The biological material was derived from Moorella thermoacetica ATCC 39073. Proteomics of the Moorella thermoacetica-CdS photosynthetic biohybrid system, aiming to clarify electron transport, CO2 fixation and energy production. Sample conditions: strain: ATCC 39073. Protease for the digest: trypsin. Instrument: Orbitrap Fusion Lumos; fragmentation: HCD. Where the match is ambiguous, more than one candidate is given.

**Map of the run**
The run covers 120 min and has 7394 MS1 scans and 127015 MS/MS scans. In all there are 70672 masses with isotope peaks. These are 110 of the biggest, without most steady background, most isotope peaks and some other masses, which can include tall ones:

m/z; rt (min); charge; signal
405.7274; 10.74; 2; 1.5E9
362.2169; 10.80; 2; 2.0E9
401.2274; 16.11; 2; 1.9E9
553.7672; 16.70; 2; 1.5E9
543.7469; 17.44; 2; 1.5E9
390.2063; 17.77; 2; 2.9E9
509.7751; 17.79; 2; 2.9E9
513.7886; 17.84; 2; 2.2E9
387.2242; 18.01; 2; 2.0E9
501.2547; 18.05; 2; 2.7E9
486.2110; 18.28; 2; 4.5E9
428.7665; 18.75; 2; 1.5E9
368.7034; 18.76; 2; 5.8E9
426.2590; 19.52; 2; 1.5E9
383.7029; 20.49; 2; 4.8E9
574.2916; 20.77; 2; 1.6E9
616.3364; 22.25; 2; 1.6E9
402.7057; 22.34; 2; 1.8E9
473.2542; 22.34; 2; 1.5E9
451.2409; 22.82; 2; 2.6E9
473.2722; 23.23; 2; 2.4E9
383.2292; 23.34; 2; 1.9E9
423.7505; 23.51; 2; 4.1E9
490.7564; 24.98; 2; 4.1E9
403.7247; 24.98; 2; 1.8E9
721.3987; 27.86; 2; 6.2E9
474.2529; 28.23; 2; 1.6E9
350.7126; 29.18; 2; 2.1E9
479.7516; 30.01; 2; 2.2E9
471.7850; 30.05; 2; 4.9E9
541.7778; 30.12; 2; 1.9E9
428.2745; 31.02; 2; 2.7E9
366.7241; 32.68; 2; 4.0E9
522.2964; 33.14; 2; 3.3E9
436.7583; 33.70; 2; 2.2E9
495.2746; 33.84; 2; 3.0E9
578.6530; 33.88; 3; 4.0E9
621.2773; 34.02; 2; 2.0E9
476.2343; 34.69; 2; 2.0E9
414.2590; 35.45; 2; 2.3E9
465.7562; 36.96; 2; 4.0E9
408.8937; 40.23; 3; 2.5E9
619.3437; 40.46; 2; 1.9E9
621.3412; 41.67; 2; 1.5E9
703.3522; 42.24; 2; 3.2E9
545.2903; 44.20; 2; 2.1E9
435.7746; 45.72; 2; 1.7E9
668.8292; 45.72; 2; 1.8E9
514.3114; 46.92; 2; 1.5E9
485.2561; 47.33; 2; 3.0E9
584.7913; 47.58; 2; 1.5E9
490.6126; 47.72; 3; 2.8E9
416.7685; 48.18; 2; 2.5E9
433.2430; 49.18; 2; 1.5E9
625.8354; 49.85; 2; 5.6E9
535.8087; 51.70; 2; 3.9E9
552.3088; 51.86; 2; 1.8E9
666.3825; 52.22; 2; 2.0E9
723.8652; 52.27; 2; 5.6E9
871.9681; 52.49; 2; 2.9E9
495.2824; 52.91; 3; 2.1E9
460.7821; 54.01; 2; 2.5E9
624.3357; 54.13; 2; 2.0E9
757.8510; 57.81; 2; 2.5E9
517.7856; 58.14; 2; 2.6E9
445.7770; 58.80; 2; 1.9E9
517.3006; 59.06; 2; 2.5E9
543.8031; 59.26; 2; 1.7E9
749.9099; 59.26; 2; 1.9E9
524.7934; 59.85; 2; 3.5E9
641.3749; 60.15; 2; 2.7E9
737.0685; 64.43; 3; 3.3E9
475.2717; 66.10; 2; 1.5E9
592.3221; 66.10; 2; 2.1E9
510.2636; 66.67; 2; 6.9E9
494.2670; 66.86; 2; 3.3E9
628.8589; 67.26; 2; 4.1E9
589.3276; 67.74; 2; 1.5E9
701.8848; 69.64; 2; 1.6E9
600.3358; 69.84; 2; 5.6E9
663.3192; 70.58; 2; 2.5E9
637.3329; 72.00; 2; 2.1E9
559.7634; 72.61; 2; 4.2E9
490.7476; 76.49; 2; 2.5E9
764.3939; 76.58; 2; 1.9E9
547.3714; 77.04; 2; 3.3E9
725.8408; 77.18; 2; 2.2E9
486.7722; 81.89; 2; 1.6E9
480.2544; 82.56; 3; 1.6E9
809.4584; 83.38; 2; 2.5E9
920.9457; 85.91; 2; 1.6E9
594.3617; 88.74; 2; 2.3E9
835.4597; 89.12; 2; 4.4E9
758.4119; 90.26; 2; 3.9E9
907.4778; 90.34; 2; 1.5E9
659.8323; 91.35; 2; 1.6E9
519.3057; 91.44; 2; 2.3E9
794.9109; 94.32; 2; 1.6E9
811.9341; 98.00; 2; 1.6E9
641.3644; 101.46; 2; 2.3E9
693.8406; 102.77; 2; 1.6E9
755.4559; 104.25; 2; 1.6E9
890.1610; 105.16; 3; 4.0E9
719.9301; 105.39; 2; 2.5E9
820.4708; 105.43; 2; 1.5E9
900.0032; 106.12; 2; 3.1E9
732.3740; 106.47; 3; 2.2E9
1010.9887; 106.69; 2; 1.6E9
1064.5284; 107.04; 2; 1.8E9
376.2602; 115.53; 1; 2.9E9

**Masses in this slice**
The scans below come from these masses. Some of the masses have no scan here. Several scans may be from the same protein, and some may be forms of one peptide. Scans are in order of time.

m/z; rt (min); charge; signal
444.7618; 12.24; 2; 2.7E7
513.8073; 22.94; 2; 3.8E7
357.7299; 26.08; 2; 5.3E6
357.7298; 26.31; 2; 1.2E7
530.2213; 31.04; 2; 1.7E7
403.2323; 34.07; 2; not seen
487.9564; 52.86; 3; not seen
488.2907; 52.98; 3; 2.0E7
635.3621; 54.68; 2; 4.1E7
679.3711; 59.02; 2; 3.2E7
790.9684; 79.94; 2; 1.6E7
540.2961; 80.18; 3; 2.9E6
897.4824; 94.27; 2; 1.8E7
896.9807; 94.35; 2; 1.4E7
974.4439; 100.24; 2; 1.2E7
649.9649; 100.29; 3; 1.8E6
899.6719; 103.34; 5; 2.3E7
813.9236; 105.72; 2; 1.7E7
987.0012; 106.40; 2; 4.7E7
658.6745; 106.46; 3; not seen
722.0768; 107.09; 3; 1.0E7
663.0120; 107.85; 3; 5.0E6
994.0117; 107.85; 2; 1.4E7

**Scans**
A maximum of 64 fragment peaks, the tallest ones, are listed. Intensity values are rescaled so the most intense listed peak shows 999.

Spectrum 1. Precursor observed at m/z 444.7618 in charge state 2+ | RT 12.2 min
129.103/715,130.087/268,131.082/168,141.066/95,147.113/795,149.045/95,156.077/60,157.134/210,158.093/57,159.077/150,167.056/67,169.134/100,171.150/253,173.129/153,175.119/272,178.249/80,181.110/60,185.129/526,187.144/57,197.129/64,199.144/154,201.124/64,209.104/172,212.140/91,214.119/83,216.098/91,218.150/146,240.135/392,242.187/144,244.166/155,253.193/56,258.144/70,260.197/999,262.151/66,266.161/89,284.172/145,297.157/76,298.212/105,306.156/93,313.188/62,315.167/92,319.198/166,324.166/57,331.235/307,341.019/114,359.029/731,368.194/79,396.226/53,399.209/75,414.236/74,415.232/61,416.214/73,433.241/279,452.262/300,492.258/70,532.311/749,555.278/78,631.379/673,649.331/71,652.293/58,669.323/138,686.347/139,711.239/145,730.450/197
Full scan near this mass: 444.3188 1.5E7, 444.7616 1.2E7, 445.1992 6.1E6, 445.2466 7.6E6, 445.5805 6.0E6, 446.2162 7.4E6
Explained peaks: 147.113 y1 +K | 218.150 y2 +A | 319.198 y3 +T | 433.241 y4 +N | 532.311 y5 +V | 631.379 y6 +V | 730.450 y7 +V | 159.077 b2 +GT | 258.144 b3 +V | 129.103 y1-H2O | 130.087 y1-NH3 | 201.124 y2-NH3 | 415.232 y4-H2O | 416.214 y4-NH3 | 141.066 b2-H2O | 240.135 b3-H2O | 131.082 a2 | 297.157 VNT-H2O internal | 298.212 VVV internal | 313.188 VVN internal | 315.167 VNT internal | 414.236 VVNT internal
Best hit: GTVVVNTAK
Chance of being right: 99%
From: Glycerol-3-phosphate dehydrogenase [NAD(P)+] (gpsA, Q2RIV6)

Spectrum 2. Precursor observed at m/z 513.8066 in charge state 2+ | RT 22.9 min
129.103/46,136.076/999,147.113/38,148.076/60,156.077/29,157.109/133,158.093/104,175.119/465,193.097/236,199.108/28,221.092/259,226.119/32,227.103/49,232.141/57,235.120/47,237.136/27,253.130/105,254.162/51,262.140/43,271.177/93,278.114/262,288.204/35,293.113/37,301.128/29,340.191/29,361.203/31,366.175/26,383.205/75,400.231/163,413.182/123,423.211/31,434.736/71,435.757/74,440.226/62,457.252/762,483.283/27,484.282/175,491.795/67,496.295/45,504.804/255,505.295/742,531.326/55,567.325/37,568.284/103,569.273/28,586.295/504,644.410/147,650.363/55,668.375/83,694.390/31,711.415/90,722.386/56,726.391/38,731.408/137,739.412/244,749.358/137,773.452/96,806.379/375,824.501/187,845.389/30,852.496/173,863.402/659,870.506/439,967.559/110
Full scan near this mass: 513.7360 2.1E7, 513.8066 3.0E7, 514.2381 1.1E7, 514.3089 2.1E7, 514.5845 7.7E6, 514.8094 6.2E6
Explained peaks: 175.119 y1 +R | 288.204 y2 +L | 531.326 y5 +ATA | 644.410 y6 +L | 773.452 y7 +E | 870.506 y8 +P | 435.757 y8++ | 254.162 b2 +RP | 383.205 b3 +E | 567.325 b5 +LA | 668.375 b6 +T | 739.412 b7 +A | 852.496 b8 +L | 157.109 y1-H2O | 158.093 y1-NH3 | 271.177 y2-NH3 | 237.136 b2-NH3 | 366.175 b3-NH3 | 650.363 b6-H2O | 722.386 b7-NH3 | 361.203 b7-H2O++ | 711.415 a7 | 824.501 a8 | 504.804 precursor-H2O++ | 505.295 precursor-NH3++
Best hit: RPELATALR
Chance of being right: 99%
From: Glycerol-3-phosphate dehydrogenase [NAD(P)+] (gpsA, Q2RIV6)
Probable second peptide in the scan: YGGYEGPAGR (2+), giving 221.092 b2 | 232.141 y2 | 278.114 b3 | 400.231 y4 | 457.252 y5 | 586.295 y6 | 749.358 y7 | 806.379 y8 | 863.402 y9

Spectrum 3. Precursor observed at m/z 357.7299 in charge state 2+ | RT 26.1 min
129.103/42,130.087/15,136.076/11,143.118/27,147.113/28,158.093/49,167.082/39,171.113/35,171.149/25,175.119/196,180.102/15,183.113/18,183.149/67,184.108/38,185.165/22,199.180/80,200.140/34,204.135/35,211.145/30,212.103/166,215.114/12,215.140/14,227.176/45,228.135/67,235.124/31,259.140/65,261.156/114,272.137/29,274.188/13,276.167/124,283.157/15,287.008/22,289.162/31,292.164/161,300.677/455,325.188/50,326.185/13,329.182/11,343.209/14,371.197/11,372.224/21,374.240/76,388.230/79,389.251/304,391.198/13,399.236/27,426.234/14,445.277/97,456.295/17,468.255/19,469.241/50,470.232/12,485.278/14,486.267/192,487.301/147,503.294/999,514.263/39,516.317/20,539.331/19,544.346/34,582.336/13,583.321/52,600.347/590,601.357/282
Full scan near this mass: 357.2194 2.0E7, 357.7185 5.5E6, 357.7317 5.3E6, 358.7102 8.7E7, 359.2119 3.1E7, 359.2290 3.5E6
Explained peaks: 147.113 y1 +K | 204.135 y2 +G | 261.156 y3 +G | 374.240 y4 +L | 445.277 y5 +A | 544.346 y6 +V | 171.113 b2 +LG | 129.103 y1-H2O | 130.087 y1-NH3 | 143.118 a2
Best hit: LGVALGGK
Chance of being right: 90%
From: Glycerol-3-phosphate dehydrogenase [NAD(P)+] (gpsA, Q2RIV6)
Probable second peptide in the scan: LPGGTIR (2+), giving 175.119 y1 | 211.145 b2 | 325.188 b4 | 389.251 y3 | 426.234 b5 | 503.294 y5 | 600.347 y6

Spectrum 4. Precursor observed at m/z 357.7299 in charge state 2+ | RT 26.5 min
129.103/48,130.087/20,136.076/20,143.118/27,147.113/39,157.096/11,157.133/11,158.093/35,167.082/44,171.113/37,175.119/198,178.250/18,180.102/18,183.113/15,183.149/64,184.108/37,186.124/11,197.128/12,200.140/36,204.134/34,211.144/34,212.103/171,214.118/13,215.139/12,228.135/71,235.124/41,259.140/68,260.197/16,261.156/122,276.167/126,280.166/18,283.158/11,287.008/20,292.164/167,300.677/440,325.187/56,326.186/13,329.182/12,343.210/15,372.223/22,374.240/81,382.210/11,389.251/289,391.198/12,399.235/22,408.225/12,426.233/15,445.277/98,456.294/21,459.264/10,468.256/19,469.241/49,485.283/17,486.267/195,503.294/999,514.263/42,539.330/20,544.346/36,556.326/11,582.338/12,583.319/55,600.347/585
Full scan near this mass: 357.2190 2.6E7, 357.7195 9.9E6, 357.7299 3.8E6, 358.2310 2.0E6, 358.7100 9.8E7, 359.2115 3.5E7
The same precursor as scan 3 and at about the same time. The peaks in common include scan 3's b2, y1, y2, y3, y4, y5 and y6.
Explained peaks: 147.113 y1 +K | 204.134 y2 +G | 261.156 y3 +G | 374.240 y4 +L | 445.277 y5 +A | 544.346 y6 +V | 171.113 b2 +LG | 129.103 y1-H2O | 130.087 y1-NH3 | 186.124 y2-H2O | 143.118 a2
Best hit: LGVALGGK
Chance of being right: 90%
From: Glycerol-3-phosphate dehydrogenase [NAD(P)+] (gpsA, Q2RIV6)
Probable second peptide in the scan: LPGGTIR (2+), giving 175.119 y1 | 211.144 b2 | 325.187 b4 | 389.251 y3 | 426.233 b5 | 503.294 y5 | 600.347 y6

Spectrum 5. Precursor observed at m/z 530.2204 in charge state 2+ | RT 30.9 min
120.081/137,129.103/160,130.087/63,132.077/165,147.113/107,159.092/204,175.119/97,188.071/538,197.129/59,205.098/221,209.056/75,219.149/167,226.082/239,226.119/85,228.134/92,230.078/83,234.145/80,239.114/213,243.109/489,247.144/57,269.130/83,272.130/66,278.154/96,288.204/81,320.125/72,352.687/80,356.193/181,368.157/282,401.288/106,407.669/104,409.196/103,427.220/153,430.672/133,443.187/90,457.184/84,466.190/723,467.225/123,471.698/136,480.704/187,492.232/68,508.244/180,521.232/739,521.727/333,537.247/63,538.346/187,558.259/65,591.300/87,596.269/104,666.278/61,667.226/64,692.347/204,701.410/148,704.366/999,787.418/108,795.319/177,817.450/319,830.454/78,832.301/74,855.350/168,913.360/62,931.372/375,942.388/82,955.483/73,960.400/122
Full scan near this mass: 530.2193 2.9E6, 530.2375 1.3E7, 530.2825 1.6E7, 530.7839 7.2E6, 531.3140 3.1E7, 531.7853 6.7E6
Explained peaks: 205.098 y1 +W | 320.125 y2 +D | 239.114 b2 +TH | 368.157 b3 +E | 467.225 b4 +V | 596.269 b5 +E | 855.350 b8 +SGD | 159.092 imm W
Best hit: THEVESGDW
Chance of being right: 90%
From: Glycerol-3-phosphate dehydrogenase [NAD(P)+] (gpsA, Q2RIV6)

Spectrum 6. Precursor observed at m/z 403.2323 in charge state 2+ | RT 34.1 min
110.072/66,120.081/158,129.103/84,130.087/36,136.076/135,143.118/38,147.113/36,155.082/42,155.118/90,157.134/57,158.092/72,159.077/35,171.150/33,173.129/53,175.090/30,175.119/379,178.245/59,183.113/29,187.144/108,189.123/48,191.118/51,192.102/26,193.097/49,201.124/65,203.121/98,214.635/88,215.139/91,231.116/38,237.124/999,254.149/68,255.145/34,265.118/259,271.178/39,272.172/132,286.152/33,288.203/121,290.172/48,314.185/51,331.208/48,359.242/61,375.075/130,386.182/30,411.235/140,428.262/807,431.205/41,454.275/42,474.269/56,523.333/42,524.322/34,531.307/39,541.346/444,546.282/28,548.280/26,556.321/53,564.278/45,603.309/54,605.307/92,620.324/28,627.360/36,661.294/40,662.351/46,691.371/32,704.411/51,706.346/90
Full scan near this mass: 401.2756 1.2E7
Explained peaks: 175.119 y1 +R | 331.208 y3 +GV | 428.262 y4 +P | 214.635 y4++ | 541.346 y5 +L | 271.178 y5++ | 704.411 y6 +Y | 265.118 b2 +TY | 158.092 y1-NH3 | 314.185 y3-NH3 | 411.235 y4-NH3 | 524.322 y5-NH3 | 237.124 a2 | 155.082 PG internal | 254.149 PGV internal | 136.076 imm Y
Best hit: TYLPGVR
Chance of being right: 99%
From: Glycerol-3-phosphate dehydrogenase [NAD(P)+] (gpsA, Q2RIV6)

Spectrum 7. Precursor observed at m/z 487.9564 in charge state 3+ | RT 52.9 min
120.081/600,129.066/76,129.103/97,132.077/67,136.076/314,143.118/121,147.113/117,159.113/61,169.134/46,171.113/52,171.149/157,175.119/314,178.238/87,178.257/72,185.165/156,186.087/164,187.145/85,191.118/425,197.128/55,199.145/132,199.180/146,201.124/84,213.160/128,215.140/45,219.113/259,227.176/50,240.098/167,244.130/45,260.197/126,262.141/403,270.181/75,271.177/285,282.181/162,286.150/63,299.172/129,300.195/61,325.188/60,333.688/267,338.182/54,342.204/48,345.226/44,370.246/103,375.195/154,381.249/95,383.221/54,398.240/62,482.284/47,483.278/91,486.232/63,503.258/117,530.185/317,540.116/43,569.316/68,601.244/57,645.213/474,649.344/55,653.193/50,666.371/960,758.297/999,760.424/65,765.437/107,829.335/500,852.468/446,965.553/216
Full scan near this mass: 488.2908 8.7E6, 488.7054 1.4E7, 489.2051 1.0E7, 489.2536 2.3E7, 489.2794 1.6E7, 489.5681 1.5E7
Explained peaks: 175.119 y1 +R | 345.226 y3 +AV | 482.284 y4 +H | 569.316 y5 +S | 666.371 y6 +P | 333.688 y6++ | 765.437 y7 +V | 383.221 y7++ | 852.468 y8 +S | 965.553 y9 +L | 483.278 y9++ | 129.066 b2 +GA | 186.087 b3 +G | 299.172 b4 +L | 398.240 b5 +V | 649.344 y6-NH3 | 271.177 a4 | 370.246 a5 | 270.181 GLV internal
Best hit: GAGLVVLSVPSHAVR
Chance of being right: 99%
From: Glycerol-3-phosphate dehydrogenase [NAD(P)+] (gpsA, Q2RIV6)

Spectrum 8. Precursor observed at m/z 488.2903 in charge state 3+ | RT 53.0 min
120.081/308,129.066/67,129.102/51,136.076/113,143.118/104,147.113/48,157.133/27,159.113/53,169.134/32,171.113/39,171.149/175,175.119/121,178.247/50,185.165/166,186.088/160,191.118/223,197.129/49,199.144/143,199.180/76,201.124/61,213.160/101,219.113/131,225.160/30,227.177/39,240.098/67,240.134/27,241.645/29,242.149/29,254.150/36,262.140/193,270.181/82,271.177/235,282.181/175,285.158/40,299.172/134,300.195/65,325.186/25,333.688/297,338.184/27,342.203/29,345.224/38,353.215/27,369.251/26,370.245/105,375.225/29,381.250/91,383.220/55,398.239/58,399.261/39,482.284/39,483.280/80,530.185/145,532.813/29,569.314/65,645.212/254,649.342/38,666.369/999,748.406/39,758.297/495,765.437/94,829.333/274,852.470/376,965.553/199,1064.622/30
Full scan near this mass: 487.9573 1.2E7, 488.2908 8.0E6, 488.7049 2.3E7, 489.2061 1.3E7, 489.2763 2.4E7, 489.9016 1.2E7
Explained peaks: 175.119 y1 +R | 345.224 y3 +AV | 482.284 y4 +H | 241.645 y4++ | 569.314 y5 +S | 285.158 y5++ | 666.369 y6 +P | 333.688 y6++ | 765.437 y7 +V | 383.220 y7++ | 852.470 y8 +S | 965.553 y9 +L | 483.280 y9++ | 1064.622 y10 +V | 532.813 y10++ | 129.066 b2 +GA | 186.088 b3 +G | 299.172 b4 +L | 398.239 b5 +V | 649.342 y6-NH3 | 748.406 y7-NH3 | 271.177 a4 | 370.245 a5 | 242.149 AGL internal | 270.181 GLV internal | 369.251 GLVV internal | 399.261 VVLS internal
Best hit: GAGLVVLSVPSHAVR selected as M+1
Chance of being right: 99%
From: Glycerol-3-phosphate dehydrogenase [NAD(P)+] (gpsA, Q2RIV6)

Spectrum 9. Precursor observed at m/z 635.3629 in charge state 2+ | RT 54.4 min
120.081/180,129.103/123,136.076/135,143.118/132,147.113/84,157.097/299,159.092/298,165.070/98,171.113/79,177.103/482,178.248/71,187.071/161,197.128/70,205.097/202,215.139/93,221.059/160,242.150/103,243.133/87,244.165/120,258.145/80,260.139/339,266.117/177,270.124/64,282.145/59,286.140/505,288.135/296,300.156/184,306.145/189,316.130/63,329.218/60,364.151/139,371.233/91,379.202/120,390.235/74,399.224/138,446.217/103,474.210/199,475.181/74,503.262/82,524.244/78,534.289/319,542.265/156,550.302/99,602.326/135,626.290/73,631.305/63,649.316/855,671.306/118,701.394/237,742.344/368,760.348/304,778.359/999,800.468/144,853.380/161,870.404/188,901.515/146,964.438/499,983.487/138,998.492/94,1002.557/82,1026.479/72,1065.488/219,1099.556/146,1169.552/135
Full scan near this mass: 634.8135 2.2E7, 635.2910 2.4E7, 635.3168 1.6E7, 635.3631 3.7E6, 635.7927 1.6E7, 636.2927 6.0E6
Explained peaks: 503.262 y5 | 602.326 y6 +V | 701.394 y7 +V | 800.468 y8 +V | 901.515 y9 +T | 1002.557 y10 +T | 550.302 y11++ +P | 171.113 b2 +GL | 143.118 a2
Best hit: GLPTTVVVAAADR
Chance of being right: 90%
From: Glycerol-3-phosphate dehydrogenase [NAD(P)+] (gpsA, Q2RIV6)

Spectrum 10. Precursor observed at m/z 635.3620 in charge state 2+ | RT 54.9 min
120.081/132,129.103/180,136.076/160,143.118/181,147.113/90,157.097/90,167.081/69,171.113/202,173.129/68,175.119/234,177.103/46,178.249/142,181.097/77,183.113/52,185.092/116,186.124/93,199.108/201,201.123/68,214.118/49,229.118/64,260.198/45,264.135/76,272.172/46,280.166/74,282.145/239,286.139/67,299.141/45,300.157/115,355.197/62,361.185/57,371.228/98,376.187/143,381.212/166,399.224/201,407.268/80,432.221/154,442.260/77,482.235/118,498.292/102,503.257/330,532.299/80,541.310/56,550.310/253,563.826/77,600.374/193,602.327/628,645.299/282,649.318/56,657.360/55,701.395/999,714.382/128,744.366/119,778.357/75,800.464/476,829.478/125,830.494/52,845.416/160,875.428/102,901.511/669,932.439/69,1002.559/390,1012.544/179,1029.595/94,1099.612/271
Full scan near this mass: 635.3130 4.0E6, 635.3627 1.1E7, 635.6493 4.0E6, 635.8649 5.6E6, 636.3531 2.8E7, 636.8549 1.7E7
The same precursor as scan 9 and at about the same time. Recurring here: scan 9's b2, y5, y6, y7, y8, y9, y10 and y11++.
Explained peaks: 175.119 y1 +R | 361.185 y3 +AD | 432.221 y4 +A | 503.257 y5 +A | 602.327 y6 +V | 701.395 y7 +V | 800.464 y8 +V | 901.511 y9 +T | 1002.559 y10 +T | 1099.612 y11 +P | 550.310 y11++ | 171.113 b2 +GL | 541.310 y11-H2O++ | 143.118 a2 | 173.129 TV-CO internal | 181.097 PT-H2O internal | 183.113 TV-H2O internal | 199.108 PT internal | 201.123 TV internal | 214.118 AAA internal | 282.145 PTT-H2O internal | 300.157 PTT internal | 399.224 PTTV internal | 498.292 PTTVV internal
Best hit: GLPTTVVVAAADR
Chance of being right: 99%
From: Glycerol-3-phosphate dehydrogenase [NAD(P)+] (gpsA, Q2RIV6)

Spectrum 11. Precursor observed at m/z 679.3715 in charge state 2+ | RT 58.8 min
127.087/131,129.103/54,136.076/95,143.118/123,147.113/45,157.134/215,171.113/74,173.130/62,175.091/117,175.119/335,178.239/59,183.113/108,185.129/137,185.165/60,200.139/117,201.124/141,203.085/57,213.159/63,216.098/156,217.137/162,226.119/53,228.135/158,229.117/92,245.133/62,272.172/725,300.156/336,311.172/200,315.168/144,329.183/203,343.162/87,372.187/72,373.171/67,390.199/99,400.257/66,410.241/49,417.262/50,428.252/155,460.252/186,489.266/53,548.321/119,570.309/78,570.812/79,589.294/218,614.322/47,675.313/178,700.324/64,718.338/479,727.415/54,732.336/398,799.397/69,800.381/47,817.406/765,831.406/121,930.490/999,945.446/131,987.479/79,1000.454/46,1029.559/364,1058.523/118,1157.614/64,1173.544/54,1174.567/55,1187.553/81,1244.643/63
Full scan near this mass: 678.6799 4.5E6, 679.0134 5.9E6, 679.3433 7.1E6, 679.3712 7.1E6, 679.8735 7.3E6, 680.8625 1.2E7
Explained peaks: 175.119 y1 +R | 460.252 y4 +GLD | 589.294 y5 +E | 718.338 y6 +E | 817.406 y7 +V | 930.490 y8 +L | 1029.559 y9 +V | 1157.614 y10 +Q | 1244.643 y11 +S | 201.124 b2 +LS | 329.183 b3 +Q | 428.252 b4 +V | 700.324 y6-H2O | 799.397 y7-H2O | 800.381 y7-NH3 | 570.309 y10-H2O++ | 183.113 b2-H2O | 311.172 b3-H2O | 410.241 b4-H2O | 173.130 a2 | 400.257 a4 | 143.118 GL-CO internal | 171.113 GL internal | 185.165 VL-CO internal | 200.139 QV-CO internal | 213.159 VL internal | 216.098 SQ internal | 228.135 QV internal | 229.117 VE internal | 300.156 EGL internal | 315.168 SQV internal | 570.812 y10-H2O++ iso1
Best hit: LSQVLVEEGLDR
Chance of being right: 99%
From: Glycerol-3-phosphate dehydrogenase [NAD(P)+] (gpsA, Q2RIV6)

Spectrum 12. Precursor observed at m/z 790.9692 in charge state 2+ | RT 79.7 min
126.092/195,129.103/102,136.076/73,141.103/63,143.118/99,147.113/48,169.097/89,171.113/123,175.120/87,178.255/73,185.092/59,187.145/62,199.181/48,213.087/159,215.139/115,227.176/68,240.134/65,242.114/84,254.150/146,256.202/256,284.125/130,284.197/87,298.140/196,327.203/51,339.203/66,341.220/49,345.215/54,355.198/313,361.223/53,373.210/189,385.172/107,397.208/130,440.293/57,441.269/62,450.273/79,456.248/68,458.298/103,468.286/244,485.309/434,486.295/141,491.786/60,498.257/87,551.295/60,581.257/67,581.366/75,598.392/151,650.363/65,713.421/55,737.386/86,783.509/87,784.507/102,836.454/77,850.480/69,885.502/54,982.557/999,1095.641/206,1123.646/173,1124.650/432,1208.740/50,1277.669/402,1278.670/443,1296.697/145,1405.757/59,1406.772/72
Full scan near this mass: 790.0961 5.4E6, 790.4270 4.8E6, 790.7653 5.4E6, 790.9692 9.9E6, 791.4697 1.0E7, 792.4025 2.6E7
Explained peaks: 147.113 y1 +K | 485.309 y5 | 598.392 y6 +L | 713.421 y7 +D | 885.502 y9 +TA | 982.557 y10 +P | 491.786 y10++ | 1095.641 y11 +I | 1208.740 y12 +I | 215.139 b2 +LT | 373.210 b4 +GT | 486.295 b5 +I | 129.103 y1-H2O | 254.150 b3-H2O | 355.198 b4-H2O | 468.286 b5-H2O | 581.366 b6-H2O | 187.145 a2 | 345.215 a4 | 458.298 a5 | 240.134 PAA internal | 339.203 PAAV internal | 385.172 PTAD internal | 397.208 ADLP internal | 498.257 PTADL internal
Best hit: LTGTIIPTADLPAAVK
Chance of being right: 99%
From: Glycerol-3-phosphate dehydrogenase [NAD(P)+] (gpsA, Q2RIV6)
Probable second peptide in the scan: VAIPDAPAEVKPGMAATVVFQTR (3+), giving 171.113 b2 | 175.120 y1 | 284.197 b3 | 551.295 y4 | 650.363 y5 | 850.480 y7 | 1277.669 y12 | 1405.757 y13

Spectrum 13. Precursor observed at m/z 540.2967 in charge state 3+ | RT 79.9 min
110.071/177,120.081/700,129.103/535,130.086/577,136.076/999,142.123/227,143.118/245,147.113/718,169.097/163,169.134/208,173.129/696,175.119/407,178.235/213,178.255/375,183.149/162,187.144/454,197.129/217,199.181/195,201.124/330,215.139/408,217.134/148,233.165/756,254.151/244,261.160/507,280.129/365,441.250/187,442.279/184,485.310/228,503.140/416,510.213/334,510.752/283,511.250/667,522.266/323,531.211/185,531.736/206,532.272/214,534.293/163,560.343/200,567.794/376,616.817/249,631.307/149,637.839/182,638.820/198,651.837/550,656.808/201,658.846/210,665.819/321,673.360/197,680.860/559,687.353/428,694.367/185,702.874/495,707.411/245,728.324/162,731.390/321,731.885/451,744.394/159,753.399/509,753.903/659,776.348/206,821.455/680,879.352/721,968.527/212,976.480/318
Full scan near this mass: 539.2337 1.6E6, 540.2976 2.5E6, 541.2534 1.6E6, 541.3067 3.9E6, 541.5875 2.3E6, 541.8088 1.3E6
Explained peaks: 147.113 y1 +K | 485.310 y5 | 510.752 y10++ | 702.874 y14++ | 753.399 y15++ +T | 215.139 b2 +LT | 129.103 y1-H2O | 130.086 y1-NH3 | 694.367 y14-NH3++ | 744.394 y15-H2O++ | 197.129 b2-H2O | 254.151 b3-H2O | 187.144 a2 | 534.293 precursor-H2O+++ | 753.903 y15++ iso1
Best hit: LTGTIIPTADLPAAVK and a calcium ion in place of two protons (+37.947 Da), position not fixed by the fragments
Chance of being right: 40%
From: Glycerol-3-phosphate dehydrogenase [NAD(P)+] (gpsA, Q2RIV6), if the peptide is right

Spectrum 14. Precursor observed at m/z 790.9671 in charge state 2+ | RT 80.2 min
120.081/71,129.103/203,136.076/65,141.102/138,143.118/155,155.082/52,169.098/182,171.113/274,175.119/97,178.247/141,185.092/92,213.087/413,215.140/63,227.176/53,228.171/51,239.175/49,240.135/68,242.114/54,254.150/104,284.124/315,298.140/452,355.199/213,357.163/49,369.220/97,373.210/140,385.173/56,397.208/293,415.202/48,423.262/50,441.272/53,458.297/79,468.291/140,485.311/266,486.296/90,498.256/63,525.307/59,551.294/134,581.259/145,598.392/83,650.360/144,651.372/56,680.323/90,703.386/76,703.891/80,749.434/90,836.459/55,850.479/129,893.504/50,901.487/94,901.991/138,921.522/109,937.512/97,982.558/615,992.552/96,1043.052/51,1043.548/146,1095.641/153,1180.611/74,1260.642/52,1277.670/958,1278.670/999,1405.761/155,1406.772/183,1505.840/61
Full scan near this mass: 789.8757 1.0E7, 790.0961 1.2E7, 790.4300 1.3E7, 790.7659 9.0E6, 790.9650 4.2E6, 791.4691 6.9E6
The same precursor as scan 12. Shared peaks include that scan's b2, b4, b5, y5, y6, y10 and y11.
Explained peaks: 485.311 y5 | 598.392 y6 +L | 982.558 y10 | 1095.641 y11 +I | 215.140 b2 +LT | 373.210 b4 +GT | 486.296 b5 +I | 129.103 y1-H2O | 228.171 y2-H2O | 254.150 b3-H2O | 355.199 b4-H2O | 468.291 b5-H2O | 458.297 a5
Best hit: LTGTIIPTADLPAAVK
Chance of being right: 90%
From: Glycerol-3-phosphate dehydrogenase [NAD(P)+] (gpsA, Q2RIV6)
Probable second peptide in the scan: VAIPDAPAEVKPGMAATVVFQTR (3+), giving 171.113 b2 | 175.119 y1 | 551.294 y4 | 650.360 y5 | 749.434 y6 | 850.479 y7 | 921.522 y8 | 992.552 y9 | 1180.611 y11 | 1277.670 y12 | 1405.761 y13

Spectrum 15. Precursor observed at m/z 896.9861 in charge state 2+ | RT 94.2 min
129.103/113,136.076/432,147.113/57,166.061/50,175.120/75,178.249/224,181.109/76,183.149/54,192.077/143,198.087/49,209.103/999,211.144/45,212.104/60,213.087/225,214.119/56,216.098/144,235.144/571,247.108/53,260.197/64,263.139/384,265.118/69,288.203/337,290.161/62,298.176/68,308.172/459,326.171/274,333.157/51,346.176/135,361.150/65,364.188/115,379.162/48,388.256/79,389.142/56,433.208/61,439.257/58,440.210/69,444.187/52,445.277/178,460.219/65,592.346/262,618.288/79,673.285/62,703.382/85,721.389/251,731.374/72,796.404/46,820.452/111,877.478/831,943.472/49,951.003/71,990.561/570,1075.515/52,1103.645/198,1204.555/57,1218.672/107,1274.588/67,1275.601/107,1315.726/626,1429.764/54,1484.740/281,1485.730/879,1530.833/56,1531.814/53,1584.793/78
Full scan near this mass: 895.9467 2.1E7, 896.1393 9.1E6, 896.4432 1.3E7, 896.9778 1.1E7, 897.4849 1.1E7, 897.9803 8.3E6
Explained peaks: 147.113 y1 +K | 260.197 y2 +L | 388.256 y4 +GA | 445.277 y5 +G | 592.346 y6 +F | 721.389 y7 +E | 820.452 y8 +V | 877.478 y9 +G | 990.561 y10 +I | 1103.645 y11 +I | 1218.672 y12 +D | 1315.726 y13 +P | 1429.764 y14 +N | 263.139 b2 +VY | 364.188 b3 +T | 129.103 y1-H2O | 703.382 y7-H2O | 346.176 b3-H2O | 460.219 b4-H2O | 673.285 b6-NH3 | 235.144 a2 | 198.087 TN-H2O internal | 212.104 NP internal | 213.087 PD internal | 216.098 TN internal | 247.108 YT-H2O internal | 265.118 YT internal | 326.171 PDI internal | 333.157 FGGA internal | 361.150 YTN-H2O internal | 379.162 YTN internal | 433.208 GVEF internal | 439.257 PDII internal | 136.076 imm Y
Best hit: VYTNPDIIGVEFGGALK
Chance of being right: 90%
From: Glycerol-3-phosphate dehydrogenase [NAD(P)+] (gpsA, Q2RIV6)

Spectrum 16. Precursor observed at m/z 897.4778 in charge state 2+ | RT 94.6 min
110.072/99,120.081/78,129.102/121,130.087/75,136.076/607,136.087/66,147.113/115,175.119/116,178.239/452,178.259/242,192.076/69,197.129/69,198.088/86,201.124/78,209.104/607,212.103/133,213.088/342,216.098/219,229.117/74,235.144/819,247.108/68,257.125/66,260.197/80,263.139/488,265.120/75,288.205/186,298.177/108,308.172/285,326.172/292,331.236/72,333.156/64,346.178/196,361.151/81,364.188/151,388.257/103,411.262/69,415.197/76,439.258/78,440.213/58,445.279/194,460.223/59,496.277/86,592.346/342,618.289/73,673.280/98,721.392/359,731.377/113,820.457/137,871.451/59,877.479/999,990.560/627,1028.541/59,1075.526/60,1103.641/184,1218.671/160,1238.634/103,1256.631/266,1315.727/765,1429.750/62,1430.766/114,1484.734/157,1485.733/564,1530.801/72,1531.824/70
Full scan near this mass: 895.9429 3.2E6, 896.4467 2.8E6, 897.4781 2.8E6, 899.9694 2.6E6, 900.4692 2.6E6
Explained peaks: 147.113 y1 +K | 260.197 y2 +L | 331.236 y3 +A | 388.257 y4 +G | 445.279 y5 +G | 592.346 y6 +F | 721.392 y7 +E | 820.457 y8 +V | 877.479 y9 +G | 990.560 y10 +I | 1103.641 y11 +I | 1218.671 y12 +D | 1315.727 y13 +P | 1429.750 y14 +N | 1530.801 y15 +T | 263.139 b2 +VY | 364.188 b3 +T | 129.102 y1-H2O | 130.087 y1-NH3 | 346.178 b3-H2O | 460.223 b4-H2O | 673.280 b6-NH3 | 235.144 a2 | 198.088 TN-H2O internal | 201.124 DI-CO internal | 212.103 NP internal | 213.088 PD internal | 216.098 TN internal | 229.117 DI internal | 247.108 YT-H2O internal | 265.120 YT internal | 326.172 PDI internal | 333.156 FGGA internal | 439.258 PDII internal | 440.213 NPDI internal | 496.277 PDIIG internal | 120.081 imm F | 136.076 imm Y | 1430.766 y14 iso1
Best hit: VYTNPDIIGVEFGGALK selected as M+1
Chance of being right: 98%
From: Glycerol-3-phosphate dehydrogenase [NAD(P)+] (gpsA, Q2RIV6)

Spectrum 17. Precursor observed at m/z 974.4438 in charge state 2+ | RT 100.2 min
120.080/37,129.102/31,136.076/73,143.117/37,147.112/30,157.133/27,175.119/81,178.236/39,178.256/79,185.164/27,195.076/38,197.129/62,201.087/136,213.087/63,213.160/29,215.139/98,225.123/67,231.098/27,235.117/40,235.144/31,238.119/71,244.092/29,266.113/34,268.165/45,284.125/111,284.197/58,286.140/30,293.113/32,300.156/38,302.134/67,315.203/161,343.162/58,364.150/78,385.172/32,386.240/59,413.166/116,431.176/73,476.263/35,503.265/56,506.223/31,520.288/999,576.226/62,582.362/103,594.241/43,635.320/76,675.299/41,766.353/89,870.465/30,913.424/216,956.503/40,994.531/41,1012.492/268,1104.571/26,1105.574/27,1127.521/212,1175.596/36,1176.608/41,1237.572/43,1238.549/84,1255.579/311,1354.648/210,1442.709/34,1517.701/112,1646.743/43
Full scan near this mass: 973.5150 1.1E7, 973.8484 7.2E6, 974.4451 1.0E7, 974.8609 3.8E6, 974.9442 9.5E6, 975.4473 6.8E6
Explained peaks: 175.119 y1 +R | 520.288 y4 +PTF | 635.320 y5 +D | 766.353 y6 +M | 913.424 y7 +F | 1012.492 y8 +V | 1127.521 y9 +D | 1255.579 y10 +Q | 1354.648 y11 +V | 1517.701 y12 +Y | 1646.743 y13 +E | 231.098 b2 +ET | 302.134 b3 +A | 431.176 b4 +E | 594.241 b5 +Y | 503.265 y4-NH3 | 1237.572 y10-H2O | 1238.549 y10-NH3 | 213.087 b2-H2O | 284.125 b3-H2O | 413.166 b4-H2O | 576.226 b5-H2O | 675.299 b6-H2O | 201.087 AE internal | 244.092 QD internal | 293.113 EY internal | 343.162 VQD internal | 364.150 AEY internal | 506.223 YVQD internal | 120.080 imm F | 136.076 imm Y
Best hit: ETAEYVQDVFMDPTFR
Chance of being right: 99%
From: Glycerol-3-phosphate dehydrogenase [NAD(P)+] (gpsA, Q2RIV6)

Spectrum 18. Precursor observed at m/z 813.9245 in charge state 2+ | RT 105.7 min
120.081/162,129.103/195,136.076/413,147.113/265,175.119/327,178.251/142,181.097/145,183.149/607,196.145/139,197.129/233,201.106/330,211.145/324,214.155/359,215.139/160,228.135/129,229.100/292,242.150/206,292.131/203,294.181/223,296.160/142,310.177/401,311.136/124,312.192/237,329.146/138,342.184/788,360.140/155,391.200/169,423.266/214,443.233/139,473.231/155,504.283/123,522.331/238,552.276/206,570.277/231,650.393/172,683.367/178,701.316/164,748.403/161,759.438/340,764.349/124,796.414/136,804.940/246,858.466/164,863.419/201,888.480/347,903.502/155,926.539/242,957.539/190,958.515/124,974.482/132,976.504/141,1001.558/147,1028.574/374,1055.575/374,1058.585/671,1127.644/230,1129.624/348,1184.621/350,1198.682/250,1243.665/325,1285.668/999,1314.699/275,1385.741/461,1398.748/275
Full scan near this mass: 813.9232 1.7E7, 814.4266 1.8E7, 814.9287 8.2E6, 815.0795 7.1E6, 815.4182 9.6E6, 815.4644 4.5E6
Explained peaks: 147.113 y1 +K | 310.177 y2 +Y | 423.266 y3 +L | 522.331 y4 +V | 650.393 y5 +Q | 926.539 y7 +IY | 1055.575 y8 +E | 1184.621 y9 +E | 1285.668 y10 +T | 1398.748 y11 +I | 748.403 y12++ +P | 229.100 b2 +MP | 342.184 b3 +I | 443.233 b4 +T | 701.316 b6 +EE | 129.103 y1-H2O | 796.414 y6-NH3 | 201.106 a2 | 294.181 PIT-H2O internal | 312.192 PIT internal | 360.140 TEE internal | 391.200 YQV internal | 504.283 IYQV internal | 570.277 PITEE internal | 136.076 imm Y
Best hit: MPITEEIYQVLYK
Chance of being right: 99%
From: Glycerol-3-phosphate dehydrogenase [NAD(P)+] (gpsA, Q2RIV6)
Probable second peptide in the scan: QIAANAGLEGSVIVER (2+), giving 175.119 y1 | 242.150 b2 | 759.438 y7 | 888.480 y8 | 1001.558 y9 | 1058.585 y10 | 1129.624 y11 | 1243.665 y12 | 1314.699 y13 | 1385.741 y14

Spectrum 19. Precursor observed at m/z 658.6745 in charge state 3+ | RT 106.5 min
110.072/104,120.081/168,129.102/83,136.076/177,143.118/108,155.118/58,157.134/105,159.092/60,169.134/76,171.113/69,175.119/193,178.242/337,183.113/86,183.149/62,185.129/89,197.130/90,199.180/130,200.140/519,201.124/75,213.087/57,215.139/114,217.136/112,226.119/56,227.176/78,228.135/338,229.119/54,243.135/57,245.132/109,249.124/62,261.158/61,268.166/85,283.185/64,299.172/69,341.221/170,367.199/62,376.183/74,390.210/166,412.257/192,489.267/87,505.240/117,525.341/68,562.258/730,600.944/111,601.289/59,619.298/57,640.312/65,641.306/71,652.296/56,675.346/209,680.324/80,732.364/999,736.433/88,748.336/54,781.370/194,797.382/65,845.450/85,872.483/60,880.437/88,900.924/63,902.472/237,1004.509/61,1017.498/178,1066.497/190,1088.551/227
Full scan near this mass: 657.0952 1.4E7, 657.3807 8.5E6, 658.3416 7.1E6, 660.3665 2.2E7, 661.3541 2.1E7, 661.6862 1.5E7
Explained peaks: 175.119 y1 +R | 390.210 y3 +NT | 505.240 y4 +D | 562.258 y5 +G | 675.346 y6 +L | 732.364 y7 +G | 845.450 y8 +L | 902.472 y9 +G | 1017.498 y10 +D | 228.135 b2 +NI | 341.221 b3 +I | 412.257 b4 +A | 525.341 b5 +L | 601.289 y12-H2O++ | 680.324 y14-H2O++ | 736.433 b8-H2O | 200.140 a2 | 143.118 GL-CO internal | 157.134 IA-CO internal | 171.113 GL internal | 185.129 IA internal | 199.180 II-CO internal | 227.176 II internal
Best hit: NIIALATGMADGLGLGDNTR selected as M+1
Chance of being right: 99%
From: Glycerol-3-phosphate dehydrogenase [NAD(P)+] (gpsA, Q2RIV6)

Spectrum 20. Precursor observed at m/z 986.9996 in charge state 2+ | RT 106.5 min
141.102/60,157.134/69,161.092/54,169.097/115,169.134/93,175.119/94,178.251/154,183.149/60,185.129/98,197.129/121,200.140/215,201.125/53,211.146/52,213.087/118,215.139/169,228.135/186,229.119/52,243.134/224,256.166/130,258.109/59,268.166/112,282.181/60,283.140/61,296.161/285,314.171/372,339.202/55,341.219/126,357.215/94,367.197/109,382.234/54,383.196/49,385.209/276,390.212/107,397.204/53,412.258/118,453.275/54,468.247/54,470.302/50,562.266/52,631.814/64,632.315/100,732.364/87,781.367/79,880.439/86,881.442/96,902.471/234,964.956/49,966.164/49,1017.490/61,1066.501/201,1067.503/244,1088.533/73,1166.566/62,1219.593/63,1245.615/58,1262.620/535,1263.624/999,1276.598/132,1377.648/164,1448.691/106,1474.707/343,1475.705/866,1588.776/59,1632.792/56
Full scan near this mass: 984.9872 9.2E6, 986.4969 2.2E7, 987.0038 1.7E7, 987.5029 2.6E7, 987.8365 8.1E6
Explained peaks: 175.119 y1 +R | 390.212 y3 +NT | 562.266 y5 +GD | 732.364 y7 +GL | 902.471 y9 +GL | 1017.490 y10 +D | 1088.533 y11 +A | 1219.593 y12 +M | 1276.598 y13 +G | 1377.648 y14 +T | 1448.691 y15 +A | 1632.792 y17 +AL | 228.135 b2 +NI | 341.219 b3 +I | 412.258 b4 +A | 200.140 a2 | 256.166 ALA internal | 357.215 ALAT internal
Best hit: NIIALATGMADGLGLGDNTR
Chance of being right: 90%
From: Glycerol-3-phosphate dehydrogenase [NAD(P)+] (gpsA, Q2RIV6)
Probable second peptide in the scan: ELAALPDPVGEVTSMWTR (2+), giving 243.134 b2 | 314.171 b3 | 385.209 b4 | 781.367 y6 | 880.439 y7 | 1066.501 y9 | 1262.620 y11 | 1474.707 y13

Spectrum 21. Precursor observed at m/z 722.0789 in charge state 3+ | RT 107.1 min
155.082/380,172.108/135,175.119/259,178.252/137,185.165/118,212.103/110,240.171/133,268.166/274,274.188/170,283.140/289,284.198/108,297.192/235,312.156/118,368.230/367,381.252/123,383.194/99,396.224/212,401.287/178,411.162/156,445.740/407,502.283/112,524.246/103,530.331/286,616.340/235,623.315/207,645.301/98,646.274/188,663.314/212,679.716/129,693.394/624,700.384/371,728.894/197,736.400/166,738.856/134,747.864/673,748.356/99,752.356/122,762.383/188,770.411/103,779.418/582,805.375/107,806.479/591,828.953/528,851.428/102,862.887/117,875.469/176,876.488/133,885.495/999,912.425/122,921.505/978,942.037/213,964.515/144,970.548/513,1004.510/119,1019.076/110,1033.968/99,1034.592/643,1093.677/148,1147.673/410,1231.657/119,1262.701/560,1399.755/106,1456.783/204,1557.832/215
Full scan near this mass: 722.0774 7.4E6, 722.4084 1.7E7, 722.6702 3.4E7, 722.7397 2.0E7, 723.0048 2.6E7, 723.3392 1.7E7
Explained peaks: 1093.677 y11 | 1262.701 y12-NH3 | 312.156 b3-H2O | 383.194 b4-H2O
Best hit: ESIAVLGAGSWGTALAVLLAHK
Chance of being right: 60%
Alternative assignments: PRAEIEALQLARLQETVAR 5%
The evidence is split between these peptides.
From: Glycerol-3-phosphate dehydrogenase [NAD(P)+] (gpsA, Q2RIV6), if the peptide is right
Probable second peptide in the scan: AGPGILVTGHDLLDLYELLR (3+), giving 175.119 y1 | 283.140 b4 | 396.224 b5 | 401.287 y3 | 530.331 y4 | 693.394 y5 | 806.479 y6 | 921.505 y7 | 1034.592 y8 | 1147.673 y9 | 1399.755 y11 | 1456.783 y12 | 1557.832 y13

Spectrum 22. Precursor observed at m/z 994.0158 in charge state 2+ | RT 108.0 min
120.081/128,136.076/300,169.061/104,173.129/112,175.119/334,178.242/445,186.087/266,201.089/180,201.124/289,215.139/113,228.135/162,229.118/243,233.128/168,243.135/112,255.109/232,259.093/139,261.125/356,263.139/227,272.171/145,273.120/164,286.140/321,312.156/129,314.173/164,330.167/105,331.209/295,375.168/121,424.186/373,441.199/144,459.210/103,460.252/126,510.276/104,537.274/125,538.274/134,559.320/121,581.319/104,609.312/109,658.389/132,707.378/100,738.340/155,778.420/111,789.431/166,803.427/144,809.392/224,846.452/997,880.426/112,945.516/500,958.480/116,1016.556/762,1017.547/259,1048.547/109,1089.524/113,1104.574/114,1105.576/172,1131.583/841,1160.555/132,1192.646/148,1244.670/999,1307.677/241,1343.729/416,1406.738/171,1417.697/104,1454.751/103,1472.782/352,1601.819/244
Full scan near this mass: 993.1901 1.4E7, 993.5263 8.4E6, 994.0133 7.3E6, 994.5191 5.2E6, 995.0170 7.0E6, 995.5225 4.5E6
Explained peaks: 175.119 y1 +R | 331.209 y3 +GV | 460.252 y4 +E | 559.320 y5 +V | 658.389 y6 +V | 789.431 y7 +M | 846.452 y8 +G | 945.516 y9 +V | 1016.556 y10 +A | 1131.583 y11 +D | 1244.670 y12 +L | 1343.729 y13 +V | 1472.782 y14 +E | 1601.819 y15 +E | 186.087 b2 +GQ | 273.120 b3 +S | 169.061 b2-NH3 | 255.109 b3-H2O | 173.129 SL-CO internal | 201.124 SL internal | 215.139 LE-CO internal | 228.135 AVG internal | 243.135 LE internal | 259.093 EE internal | 312.156 SLE-H2O internal | 330.167 SLE internal | 459.210 SLEE internal
Best hit: GQSLEEVLDAVGMVVEGVR
Chance of being right: 99%
From: Glycerol-3-phosphate dehydrogenase [NAD(P)+] (gpsA, Q2RIV6)
Probable second peptide in the scan: DLGLMAMSYGYVYVASVAMGASHSQLMK (3+), giving 229.118 b2 | 286.140 b3 | 958.480 y9 | 1089.524 y10 | 1160.555 y11 | 1417.697 y14

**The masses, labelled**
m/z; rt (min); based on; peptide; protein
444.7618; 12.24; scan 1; GTVVVNTAK; gpsA
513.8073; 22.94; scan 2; RPELATALR; gpsA
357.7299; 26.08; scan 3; LGVALGGK; gpsA
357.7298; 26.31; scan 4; LGVALGGK; gpsA
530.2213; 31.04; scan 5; THEVESGDW; gpsA
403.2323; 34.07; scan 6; TYLPGVR; gpsA
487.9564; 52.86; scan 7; GAGLVVLSVPSHAVR; gpsA
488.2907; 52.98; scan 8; GAGLVVLSVPSHAVR selected as M+1; gpsA
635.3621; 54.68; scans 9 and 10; GLPTTVVVAAADR; gpsA
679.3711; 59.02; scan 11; LSQVLVEEGLDR; gpsA
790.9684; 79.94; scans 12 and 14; LTGTIIPTADLPAAVK; gpsA
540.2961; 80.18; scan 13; LTGTIIPTADLPAAVK with a calcium ion in place of two protons (+37.947 Da); the site is not settled (only a guess); gpsA, if the peptide is right
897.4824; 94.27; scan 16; VYTNPDIIGVEFGGALK selected as M+1; gpsA
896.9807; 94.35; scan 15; VYTNPDIIGVEFGGALK; gpsA
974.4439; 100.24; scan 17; ETAEYVQDVFMDPTFR; gpsA
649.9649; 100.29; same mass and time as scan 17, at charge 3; ETAEYVQDVFMDPTFR; gpsA
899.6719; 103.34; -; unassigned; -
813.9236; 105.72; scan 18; MPITEEIYQVLYK; gpsA
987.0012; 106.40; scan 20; NIIALATGMADGLGLGDNTR; gpsA
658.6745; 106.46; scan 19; NIIALATGMADGLGLGDNTR selected as M+1; gpsA
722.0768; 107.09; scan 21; ESIAVLGAGSWGTALAVLLAHK (uncertain); gpsA, if the peptide is right
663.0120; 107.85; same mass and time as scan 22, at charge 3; GQSLEEVLDAVGMVVEGVR; gpsA
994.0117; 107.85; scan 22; GQSLEEVLDAVGMVVEGVR; gpsA

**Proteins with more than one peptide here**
- Scans 1, 2, 3, 4, 5, 6, 7, 8, 9, 10, 11, 12, 14, 15, 16, 17, 18, 19, 20 and 22: 14 peptides of Glycerol-3-phosphate dehydrogenase [NAD(P)+] (gpsA, Q2RIV6). These scans cover residues 34-42, 49-86, 99-107, 117-128, 144-209, 223-230, 264-282, 298-310 and 327-335 of its 335 residues. Scans 13 and 21 may belong here too.